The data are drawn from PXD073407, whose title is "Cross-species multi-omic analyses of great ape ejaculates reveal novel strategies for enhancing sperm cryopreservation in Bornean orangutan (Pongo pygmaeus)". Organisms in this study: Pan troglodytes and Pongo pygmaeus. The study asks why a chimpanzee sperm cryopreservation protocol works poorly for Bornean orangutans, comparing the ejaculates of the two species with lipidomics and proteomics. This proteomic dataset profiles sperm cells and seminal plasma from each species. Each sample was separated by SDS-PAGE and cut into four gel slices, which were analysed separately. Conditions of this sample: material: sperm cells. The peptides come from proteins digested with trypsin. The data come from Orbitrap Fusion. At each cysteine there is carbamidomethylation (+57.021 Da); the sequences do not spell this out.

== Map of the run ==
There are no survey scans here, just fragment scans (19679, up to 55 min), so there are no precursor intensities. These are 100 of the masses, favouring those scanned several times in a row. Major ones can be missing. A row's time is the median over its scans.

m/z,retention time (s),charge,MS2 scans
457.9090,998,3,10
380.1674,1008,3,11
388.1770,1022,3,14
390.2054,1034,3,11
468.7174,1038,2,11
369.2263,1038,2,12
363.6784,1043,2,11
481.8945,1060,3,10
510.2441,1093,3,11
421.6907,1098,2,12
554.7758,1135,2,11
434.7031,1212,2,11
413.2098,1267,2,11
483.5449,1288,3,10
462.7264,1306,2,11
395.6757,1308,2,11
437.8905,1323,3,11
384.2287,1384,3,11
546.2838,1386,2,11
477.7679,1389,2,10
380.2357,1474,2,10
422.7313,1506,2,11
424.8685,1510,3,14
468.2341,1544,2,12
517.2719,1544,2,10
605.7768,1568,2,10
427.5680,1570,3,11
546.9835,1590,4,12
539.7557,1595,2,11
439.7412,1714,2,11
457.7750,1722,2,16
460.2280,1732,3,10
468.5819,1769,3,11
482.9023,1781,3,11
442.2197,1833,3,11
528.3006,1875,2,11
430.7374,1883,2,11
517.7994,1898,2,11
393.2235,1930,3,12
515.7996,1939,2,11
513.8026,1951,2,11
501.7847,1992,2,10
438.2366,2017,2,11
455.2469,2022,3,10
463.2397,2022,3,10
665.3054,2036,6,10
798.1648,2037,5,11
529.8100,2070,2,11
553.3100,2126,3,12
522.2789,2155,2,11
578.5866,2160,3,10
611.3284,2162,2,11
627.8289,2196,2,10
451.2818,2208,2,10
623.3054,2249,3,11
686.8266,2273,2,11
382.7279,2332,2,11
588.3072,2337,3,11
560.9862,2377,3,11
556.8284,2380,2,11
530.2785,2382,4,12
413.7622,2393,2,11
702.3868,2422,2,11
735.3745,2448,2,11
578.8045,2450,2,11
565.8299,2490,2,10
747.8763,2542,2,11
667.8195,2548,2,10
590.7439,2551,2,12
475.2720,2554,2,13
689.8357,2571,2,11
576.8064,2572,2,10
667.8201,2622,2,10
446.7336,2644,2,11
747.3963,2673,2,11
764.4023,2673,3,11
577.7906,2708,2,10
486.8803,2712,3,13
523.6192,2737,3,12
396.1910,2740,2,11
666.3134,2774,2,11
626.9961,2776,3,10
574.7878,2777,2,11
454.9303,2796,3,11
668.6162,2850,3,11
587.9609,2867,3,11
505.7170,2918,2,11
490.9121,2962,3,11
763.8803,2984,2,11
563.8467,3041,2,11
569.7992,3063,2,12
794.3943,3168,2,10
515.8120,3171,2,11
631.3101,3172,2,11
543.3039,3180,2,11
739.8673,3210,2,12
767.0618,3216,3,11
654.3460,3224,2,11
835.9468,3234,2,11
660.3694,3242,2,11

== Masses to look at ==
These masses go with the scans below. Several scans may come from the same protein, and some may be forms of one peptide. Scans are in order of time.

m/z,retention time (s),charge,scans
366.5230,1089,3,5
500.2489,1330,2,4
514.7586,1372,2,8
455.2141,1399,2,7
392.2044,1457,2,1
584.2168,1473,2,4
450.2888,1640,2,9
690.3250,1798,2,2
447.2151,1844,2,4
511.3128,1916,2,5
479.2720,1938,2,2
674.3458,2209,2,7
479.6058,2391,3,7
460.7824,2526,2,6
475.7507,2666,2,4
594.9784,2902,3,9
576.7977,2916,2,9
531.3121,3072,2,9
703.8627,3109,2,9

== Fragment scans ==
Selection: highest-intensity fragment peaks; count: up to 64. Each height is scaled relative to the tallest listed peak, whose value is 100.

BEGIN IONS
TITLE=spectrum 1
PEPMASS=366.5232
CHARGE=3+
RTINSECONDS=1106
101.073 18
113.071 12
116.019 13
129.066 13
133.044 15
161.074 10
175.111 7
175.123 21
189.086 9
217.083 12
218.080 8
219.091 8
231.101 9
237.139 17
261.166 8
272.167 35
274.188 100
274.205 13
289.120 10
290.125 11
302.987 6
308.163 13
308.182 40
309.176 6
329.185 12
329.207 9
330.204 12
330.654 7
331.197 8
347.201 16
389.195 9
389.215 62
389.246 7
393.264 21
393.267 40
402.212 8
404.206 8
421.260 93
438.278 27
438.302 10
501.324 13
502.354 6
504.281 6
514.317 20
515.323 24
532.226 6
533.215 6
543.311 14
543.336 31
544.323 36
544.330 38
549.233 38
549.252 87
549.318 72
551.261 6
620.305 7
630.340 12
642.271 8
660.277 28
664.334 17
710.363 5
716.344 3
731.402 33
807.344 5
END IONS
Peak identities: y1 at 175.123; y2 at 274.188; y3 at 389.215; y4 at 549.252; b2 at 237.139; b4 at 421.260; b5 at 549.318; y4-NH3 at 532.226; y5-NH3 at 660.277; b7-NH3 at 807.344; a4 at 393.264; immonium Q at 101.073; immonium C(cam) at 133.044
Match: VHAIQCDVR (confidence 98%)

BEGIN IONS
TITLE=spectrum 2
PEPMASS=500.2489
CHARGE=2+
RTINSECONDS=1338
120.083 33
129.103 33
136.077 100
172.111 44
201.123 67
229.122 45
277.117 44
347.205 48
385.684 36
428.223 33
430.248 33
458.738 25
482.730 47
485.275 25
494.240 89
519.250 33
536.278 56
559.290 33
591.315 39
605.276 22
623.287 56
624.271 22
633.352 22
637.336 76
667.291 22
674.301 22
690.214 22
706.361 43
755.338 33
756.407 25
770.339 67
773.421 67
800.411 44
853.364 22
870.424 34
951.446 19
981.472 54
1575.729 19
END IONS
Peak identities: none
Match: no confident match

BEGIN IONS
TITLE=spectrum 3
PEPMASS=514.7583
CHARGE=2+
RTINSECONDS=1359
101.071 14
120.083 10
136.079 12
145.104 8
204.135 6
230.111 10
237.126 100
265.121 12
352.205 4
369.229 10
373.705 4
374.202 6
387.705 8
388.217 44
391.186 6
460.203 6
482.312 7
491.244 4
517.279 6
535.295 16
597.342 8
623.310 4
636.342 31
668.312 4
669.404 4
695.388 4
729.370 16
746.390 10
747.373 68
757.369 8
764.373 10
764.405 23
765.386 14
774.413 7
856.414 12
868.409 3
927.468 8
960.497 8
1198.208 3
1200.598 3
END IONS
Peak identities: y2 at 204.135; y4 at 388.217; y5 at 535.295; y6 at 636.342; y7 at 764.405; y8 at 927.468; b2 at 265.121; y5-H2O at 517.279; y7-H2O at 746.390; y7-NH3 at 747.373; y7-H2O^2 at 373.705; a2 at 237.126; immonium Q at 101.071; immonium F at 120.083; immonium Y at 136.079
Match: TYQTFPSGK (confidence 99%)
Likely co-fragmented peptide: TAVCDIPPR [z=2] - y3 at 369.229; y4 at 482.312; y5 at 597.342; y6 at 757.369

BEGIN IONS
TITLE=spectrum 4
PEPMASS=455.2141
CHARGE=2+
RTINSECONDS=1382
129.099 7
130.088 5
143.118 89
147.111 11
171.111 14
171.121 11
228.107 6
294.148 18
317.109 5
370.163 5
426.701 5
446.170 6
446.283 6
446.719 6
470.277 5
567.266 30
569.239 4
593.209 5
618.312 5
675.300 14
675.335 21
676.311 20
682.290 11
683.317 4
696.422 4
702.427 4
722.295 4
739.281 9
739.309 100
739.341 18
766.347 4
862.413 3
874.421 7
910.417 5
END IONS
Peak identities: y1 at 147.111; y2 at 294.148; y4 at 567.266; y5 at 682.290; y6 at 739.309; y6^2 at 370.163; y7^2 at 426.701; b2 at 171.111; y1-NH3 at 130.088; y6-NH3 at 722.295; a2 at 143.118; int(LGDC) at 446.170
Match: GLGDCIM(ox)K (confidence 99%)

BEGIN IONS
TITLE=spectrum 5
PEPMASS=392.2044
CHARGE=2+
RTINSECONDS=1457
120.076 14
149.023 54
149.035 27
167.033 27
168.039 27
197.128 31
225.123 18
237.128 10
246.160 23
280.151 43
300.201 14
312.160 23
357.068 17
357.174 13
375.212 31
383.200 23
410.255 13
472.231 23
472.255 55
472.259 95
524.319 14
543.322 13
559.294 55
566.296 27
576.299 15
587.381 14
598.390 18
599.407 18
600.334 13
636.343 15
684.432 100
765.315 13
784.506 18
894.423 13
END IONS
Peak identities: y2 at 246.160; y3 at 375.212; y4 at 472.255; y5 at 559.294; y5^2 at 280.151; b2 at 225.123; b3 at 312.160; a2 at 197.128; prec-H2O^2 at 383.200
Match: (pyro)-QISPEAR (confidence 85%)

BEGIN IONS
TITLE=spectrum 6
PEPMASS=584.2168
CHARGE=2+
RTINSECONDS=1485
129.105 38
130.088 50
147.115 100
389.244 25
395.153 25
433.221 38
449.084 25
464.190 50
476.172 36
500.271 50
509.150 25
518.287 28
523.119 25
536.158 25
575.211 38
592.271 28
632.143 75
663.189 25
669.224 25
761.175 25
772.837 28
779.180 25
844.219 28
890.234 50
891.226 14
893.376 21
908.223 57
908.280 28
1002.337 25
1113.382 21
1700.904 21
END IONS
Peak identities: none
Match: unassigned

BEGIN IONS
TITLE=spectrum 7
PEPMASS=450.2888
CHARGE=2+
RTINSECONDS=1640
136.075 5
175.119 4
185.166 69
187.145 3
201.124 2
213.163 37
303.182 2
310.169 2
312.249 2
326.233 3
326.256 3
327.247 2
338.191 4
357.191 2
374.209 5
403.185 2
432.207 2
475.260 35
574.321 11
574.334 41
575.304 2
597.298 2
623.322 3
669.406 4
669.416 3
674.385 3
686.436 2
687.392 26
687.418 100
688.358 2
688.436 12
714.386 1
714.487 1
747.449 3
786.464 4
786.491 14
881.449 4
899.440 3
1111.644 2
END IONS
Peak identities: y1 at 175.119; y3 at 303.182; y4 at 374.209; y5 at 475.260; y6 at 574.334; y7 at 687.418; y8 at 786.491; b2 at 213.163; y4-NH3 at 357.191; y7-H2O at 669.406; a2 at 185.166; int(VT) at 201.124
Match: IVIVTAGAR (confidence 99%)

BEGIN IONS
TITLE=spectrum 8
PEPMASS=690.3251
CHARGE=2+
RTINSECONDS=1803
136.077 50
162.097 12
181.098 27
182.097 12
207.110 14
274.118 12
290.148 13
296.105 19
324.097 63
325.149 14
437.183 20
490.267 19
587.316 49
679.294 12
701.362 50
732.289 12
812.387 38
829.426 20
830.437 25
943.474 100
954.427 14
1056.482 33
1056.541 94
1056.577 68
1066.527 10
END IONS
Peak identities: y2 at 290.148; y4 at 490.267; y5 at 587.316; y6 at 701.362; y7 at 829.426; y8 at 943.474; y9 at 1056.541; b2 at 324.097; b3 at 437.183; b5 at 679.294; y7-NH3 at 812.387; a2 at 296.105; immonium Y at 136.077
Match: YCLNQNPSLDR (confidence 99%)

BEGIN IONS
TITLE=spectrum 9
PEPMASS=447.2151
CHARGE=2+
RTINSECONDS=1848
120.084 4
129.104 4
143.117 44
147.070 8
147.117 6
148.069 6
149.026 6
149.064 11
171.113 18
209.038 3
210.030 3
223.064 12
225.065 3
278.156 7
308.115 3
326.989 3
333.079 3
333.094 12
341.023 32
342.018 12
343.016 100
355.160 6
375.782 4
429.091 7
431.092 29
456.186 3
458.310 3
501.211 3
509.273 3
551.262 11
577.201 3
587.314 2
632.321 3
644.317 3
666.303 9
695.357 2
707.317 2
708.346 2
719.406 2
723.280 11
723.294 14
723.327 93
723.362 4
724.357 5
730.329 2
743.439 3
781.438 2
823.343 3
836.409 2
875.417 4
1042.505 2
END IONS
Compared with scan 4, this peptide measures about 16.00 Da lighter. Recurring here: scan 4's b2 and y1. Shifted by that mass: scan 4's y2 to 278.156, y5 to 666.303, y6 to 723.327.
Peak identities: y1 at 147.117; y2 at 278.156; y5 at 666.303; y6 at 723.327; y7 at 836.409; b2 at 171.113; y1-H2O at 129.104; a2 at 143.117
Match: GLGDCIMK (confidence 98%)

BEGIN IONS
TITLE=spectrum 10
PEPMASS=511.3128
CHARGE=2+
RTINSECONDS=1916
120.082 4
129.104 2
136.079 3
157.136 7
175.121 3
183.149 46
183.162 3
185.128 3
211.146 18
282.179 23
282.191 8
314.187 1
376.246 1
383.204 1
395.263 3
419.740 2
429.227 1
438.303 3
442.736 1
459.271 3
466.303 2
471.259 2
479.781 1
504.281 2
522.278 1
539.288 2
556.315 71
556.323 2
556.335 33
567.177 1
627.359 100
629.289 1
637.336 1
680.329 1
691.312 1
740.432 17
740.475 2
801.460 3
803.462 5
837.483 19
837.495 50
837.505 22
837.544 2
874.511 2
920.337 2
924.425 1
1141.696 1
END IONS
Peak identities: y1 at 175.121; y4 at 459.271; y5 at 556.323; y6 at 627.359; y6^2 at 314.187; y7 at 740.432; y8 at 837.495; b2 at 185.128; b3 at 282.179; b4 at 395.263; b5 at 466.303; y5-NH3 at 539.288; a2 at 157.136; int(PI-CO) at 183.149; int(PI) at 211.146
Match: LAPIAPGINR (confidence 99%)

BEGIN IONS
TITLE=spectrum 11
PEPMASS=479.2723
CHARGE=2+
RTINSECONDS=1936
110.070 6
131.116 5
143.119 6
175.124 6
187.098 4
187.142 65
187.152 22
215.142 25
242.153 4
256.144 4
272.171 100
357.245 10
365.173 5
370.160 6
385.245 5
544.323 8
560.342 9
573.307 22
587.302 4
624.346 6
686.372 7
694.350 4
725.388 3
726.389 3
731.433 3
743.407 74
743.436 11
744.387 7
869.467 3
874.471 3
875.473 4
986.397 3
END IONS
Peak identities: y2 at 272.171; y5 at 573.307; y7 at 743.407; b2 at 215.142; b4 at 385.245; b7 at 686.372; y7-H2O at 725.388; y7-NH3 at 726.389; a2 at 187.142
Match: TIGISVDPR (confidence 90%)

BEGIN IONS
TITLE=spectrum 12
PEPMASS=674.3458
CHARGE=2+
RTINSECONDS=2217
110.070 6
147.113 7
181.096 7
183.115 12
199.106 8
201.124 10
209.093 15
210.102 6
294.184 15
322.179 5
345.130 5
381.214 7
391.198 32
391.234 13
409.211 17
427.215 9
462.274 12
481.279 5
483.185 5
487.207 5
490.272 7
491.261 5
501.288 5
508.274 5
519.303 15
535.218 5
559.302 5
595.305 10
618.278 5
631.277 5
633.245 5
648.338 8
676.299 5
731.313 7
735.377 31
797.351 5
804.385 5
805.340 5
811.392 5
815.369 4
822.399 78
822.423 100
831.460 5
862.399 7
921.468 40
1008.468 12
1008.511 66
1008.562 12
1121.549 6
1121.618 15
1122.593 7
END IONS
Peak identities: y1 at 147.113; y3 at 391.234; y4 at 519.303; y5 at 648.338; y6 at 735.377; y7 at 822.399; y8 at 921.468; y9 at 1008.511; b4 at 427.215; y4-H2O at 501.288; y7-H2O at 804.385; b2-H2O at 209.093; b3-H2O at 322.179; b4-H2O at 409.211; b5-H2O at 508.274; b6-H2O at 595.305; b8-H2O at 811.392; a2 at 199.106; int(IS-H2O) at 183.115; int(IS) at 201.124
Match: EPISVSSEQMLK (confidence 99%)

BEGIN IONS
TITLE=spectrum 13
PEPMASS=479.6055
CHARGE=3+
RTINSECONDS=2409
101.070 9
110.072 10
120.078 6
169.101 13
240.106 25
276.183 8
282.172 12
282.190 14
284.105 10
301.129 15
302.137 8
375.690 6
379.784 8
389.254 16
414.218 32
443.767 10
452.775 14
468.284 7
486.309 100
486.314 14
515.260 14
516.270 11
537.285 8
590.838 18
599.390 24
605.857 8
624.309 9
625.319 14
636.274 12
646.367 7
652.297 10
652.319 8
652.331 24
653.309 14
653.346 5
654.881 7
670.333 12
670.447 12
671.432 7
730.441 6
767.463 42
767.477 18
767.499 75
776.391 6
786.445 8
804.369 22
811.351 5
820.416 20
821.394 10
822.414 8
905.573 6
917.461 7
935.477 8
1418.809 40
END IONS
Peak identities: y3 at 389.254; y4 at 486.309; y5 at 599.390; y7 at 767.477; y8^2 at 452.775; y10^2 at 590.838; y11^2 at 654.881; b5 at 670.333; y8-H2O^2 at 443.767; y11-NH3^2 at 646.367; b4-H2O at 515.260; b5-H2O at 652.319; b5-NH3 at 653.309; b6-NH3^2 at 375.690; b7-H2O at 820.416; b7-NH3 at 821.394; b9-NH3^2 at 516.270; a1 at 101.070; int(LYH) at 414.218; immonium H at 110.072
Match: QQLYHPALPTLR (confidence 99%)

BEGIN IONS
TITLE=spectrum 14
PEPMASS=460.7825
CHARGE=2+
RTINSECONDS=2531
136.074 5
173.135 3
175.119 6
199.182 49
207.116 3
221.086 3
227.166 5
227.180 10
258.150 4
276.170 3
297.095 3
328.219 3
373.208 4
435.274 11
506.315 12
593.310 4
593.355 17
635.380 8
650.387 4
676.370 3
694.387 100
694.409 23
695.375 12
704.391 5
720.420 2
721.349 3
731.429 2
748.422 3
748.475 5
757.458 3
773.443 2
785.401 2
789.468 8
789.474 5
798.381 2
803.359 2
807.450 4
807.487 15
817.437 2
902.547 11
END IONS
Peak identities: y1 at 175.119; y3 at 435.274; y4 at 506.315; y6 at 694.387; y7 at 807.487; b3 at 328.219; y6-H2O at 676.370; y7-H2O at 789.468; a2 at 199.182; int(LTSA) at 373.208
Match: LLTSAFIR (confidence 99%)

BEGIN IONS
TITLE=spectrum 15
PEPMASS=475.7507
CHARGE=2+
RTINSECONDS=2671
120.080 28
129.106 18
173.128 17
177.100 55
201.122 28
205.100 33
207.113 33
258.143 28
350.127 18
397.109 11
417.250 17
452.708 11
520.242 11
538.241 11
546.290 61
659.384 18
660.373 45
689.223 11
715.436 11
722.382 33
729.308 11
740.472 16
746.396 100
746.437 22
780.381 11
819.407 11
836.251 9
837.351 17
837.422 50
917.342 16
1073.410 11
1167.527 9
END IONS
Peak identities: y3 at 417.250; y4 at 546.290; y5 at 659.384; y6 at 746.396; b2 at 205.100; a2 at 177.100; immonium F at 120.080
Match: GFSLEELR (confidence 65%)

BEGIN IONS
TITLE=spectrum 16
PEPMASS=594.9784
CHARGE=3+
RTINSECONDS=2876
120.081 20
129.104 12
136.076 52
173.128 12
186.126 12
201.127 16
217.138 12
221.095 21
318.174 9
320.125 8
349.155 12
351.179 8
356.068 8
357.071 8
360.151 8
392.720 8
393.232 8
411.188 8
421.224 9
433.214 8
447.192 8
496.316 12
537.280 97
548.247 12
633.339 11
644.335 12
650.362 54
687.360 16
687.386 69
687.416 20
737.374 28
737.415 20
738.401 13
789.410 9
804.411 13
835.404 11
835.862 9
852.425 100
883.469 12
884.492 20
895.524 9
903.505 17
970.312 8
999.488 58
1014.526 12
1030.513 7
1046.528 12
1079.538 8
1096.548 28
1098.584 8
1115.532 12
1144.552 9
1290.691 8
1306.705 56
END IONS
Peak identities: y4 at 537.280; y5 at 650.362; y7 at 852.425; y8 at 999.488; y9 at 1096.548; y11 at 1306.705; b2 at 221.095; b3 at 349.155; b6 at 687.386; b7^2 at 392.720; b9 at 1046.528; y5-NH3 at 633.339; y7-NH3 at 835.404; b10-H2O at 1115.532; int(PFDS) at 447.192; immonium F at 120.081; immonium Y at 136.076
Match: YGQKPLPFDSLNTFR (confidence 99%)

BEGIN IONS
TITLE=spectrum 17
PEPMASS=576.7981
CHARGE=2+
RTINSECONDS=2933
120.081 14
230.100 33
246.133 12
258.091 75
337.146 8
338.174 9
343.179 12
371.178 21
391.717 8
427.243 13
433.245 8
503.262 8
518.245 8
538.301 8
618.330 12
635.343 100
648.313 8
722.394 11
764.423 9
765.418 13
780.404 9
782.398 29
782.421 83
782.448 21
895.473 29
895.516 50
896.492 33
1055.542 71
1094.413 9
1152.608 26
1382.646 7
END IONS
Peak identities: y4 at 538.301; y5 at 635.343; y6 at 782.421; y6^2 at 391.717; y7 at 895.516; y8 at 1055.542; b2 at 258.091; b3 at 371.178; b4 at 518.245; y5-NH3 at 618.330; y6-H2O at 764.423; a2 at 230.100; a3 at 343.179; immonium F at 120.081
Match: PCIFPSIYR (confidence 99%)

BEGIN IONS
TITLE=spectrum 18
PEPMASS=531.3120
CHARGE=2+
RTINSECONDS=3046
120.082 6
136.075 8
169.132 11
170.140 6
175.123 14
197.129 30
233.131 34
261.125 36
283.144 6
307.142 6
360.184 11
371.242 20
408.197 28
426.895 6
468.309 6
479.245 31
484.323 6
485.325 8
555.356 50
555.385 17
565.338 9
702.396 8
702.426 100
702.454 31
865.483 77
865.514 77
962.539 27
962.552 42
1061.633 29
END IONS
Peak identities: y3 at 371.242; y4 at 484.323; y5 at 555.356; y6 at 702.426; y7 at 865.483; y8 at 962.552; b2 at 197.129; a2 at 169.132; immonium F at 120.082; immonium Y at 136.075
Match: VPYFALPVR (confidence 99%)

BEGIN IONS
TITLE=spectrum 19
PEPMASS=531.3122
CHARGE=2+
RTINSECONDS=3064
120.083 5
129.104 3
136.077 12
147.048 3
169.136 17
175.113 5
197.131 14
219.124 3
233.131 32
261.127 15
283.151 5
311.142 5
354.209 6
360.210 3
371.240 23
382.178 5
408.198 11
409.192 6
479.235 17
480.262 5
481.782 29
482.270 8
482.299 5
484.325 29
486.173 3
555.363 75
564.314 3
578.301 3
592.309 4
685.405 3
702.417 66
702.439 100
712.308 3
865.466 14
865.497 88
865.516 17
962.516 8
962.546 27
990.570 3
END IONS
Same precursor as scan 18 and at about the same time. Recurring here: scan 18's b2, y3, y4, y5, y6, y7 and y8.
Peak identities: y3 at 371.240; y4 at 484.325; y5 at 555.363; y6 at 702.439; y7 at 865.497; y8 at 962.546; y8^2 at 481.782; b2 at 197.131; b5 at 578.301; y3-NH3 at 354.209; y6-NH3 at 685.405; a2 at 169.136; int(YF) at 311.142; int(YFA) at 382.178; int(PYFA) at 479.235; immonium F at 120.083; immonium Y at 136.077
Match: VPYFALPVR (confidence 99%)

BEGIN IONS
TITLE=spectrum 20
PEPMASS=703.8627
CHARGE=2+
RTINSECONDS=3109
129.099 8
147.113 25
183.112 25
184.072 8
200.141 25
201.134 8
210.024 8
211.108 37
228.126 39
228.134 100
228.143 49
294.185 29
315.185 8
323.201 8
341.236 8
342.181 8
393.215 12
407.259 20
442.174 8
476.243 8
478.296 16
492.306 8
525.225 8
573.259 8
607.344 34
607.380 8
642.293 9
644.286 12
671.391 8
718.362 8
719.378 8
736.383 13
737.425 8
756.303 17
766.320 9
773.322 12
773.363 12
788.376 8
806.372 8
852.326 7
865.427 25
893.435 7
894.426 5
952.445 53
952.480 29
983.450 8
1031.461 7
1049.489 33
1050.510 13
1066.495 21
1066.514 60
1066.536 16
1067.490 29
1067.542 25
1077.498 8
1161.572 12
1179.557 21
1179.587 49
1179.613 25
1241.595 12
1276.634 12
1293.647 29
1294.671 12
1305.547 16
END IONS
Peak identities: y1 at 147.113; y2 at 294.185; y3 at 407.259; y4 at 478.296; y5 at 607.344; y6 at 736.383; y7 at 865.427; y8 at 952.445; y9 at 1066.514; y10 at 1179.587; y11 at 1293.647; b2 at 228.134; y9-NH3 at 1049.489; y10-H2O at 1161.572; b2-NH3 at 211.108; b9-NH3 at 983.450; a2 at 200.141
Match: INLNSEEEALFK (confidence 99%)

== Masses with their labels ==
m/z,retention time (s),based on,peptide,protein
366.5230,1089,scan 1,VHAIQCDVR,DECR1
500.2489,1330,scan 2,no label,-
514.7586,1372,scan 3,TYQTFPSGK,C2AH2orf70
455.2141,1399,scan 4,GLGDCIM(ox)K,SLC25A31
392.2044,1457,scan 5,(pyro)-QISPEAR,SLC25A31
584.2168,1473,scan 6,no label,-
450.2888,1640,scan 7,IVIVTAGAR,L-lactate dehydrogenase (A0A2J8P4T8)
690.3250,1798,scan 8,YCLNQNPSLDR,TEPP isoform 2 (A0A2J8MVT4)
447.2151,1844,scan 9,GLGDCIMK,SLC25A31
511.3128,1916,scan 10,LAPIAPGINR,TEPP isoform 2 (A0A2J8MVT4)
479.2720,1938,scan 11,TIGISVDPR,RPL13
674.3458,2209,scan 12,EPISVSSEQMLK,CA2
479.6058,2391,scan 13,QQLYHPALPTLR,TEPP isoform 2 (A0A2J8MVT4)
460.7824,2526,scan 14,LLTSAFIR,OTUB2
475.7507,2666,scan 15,GFSLEELR (uncertain),"RPL13, if the peptide is right"
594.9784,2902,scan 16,YGQKPLPFDSLNTFR,TEPP isoform 2 (A0A2J8MVT4)
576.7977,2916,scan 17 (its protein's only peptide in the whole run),PCIFPSIYR,ELSPBP1 (rests on one peptide)
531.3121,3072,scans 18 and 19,VPYFALPVR,C2AH2orf70
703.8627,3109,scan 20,INLNSEEEALFK,L-lactate dehydrogenase (A0A2J8P4T8)

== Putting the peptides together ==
- Scans 3, 18 and 19: 2 peptides of Ciliary microtubule inner protein 2C (C2AH2orf70, A0A2I3TEZ2, Pan troglodytes). These scans cover residues 135-143 and 175-183 of its 201 residues.
- Scans 4, 5 and 9: 2 peptides of ADP/ATP translocase (SLC25A31, G2HGB9, Pan troglodytes). These scans cover residues 56-62 and 168-175 of its 315 residues.
- Scans 7 and 20: 2 peptides of L-lactate dehydrogenase (CK820_G0005636, A0A2J8P4T8, Pan troglodytes). These scans cover residues 91-99 and 306-317 of its 332 residues.
- Scans 8, 10, 13 and 16: 4 peptides of TEPP isoform 2 (CK820_G0016573, A0A2J8MVT4, Pan troglodytes). These scans cover residues 94-105, 168-177 and 257-282 of its 298 residues.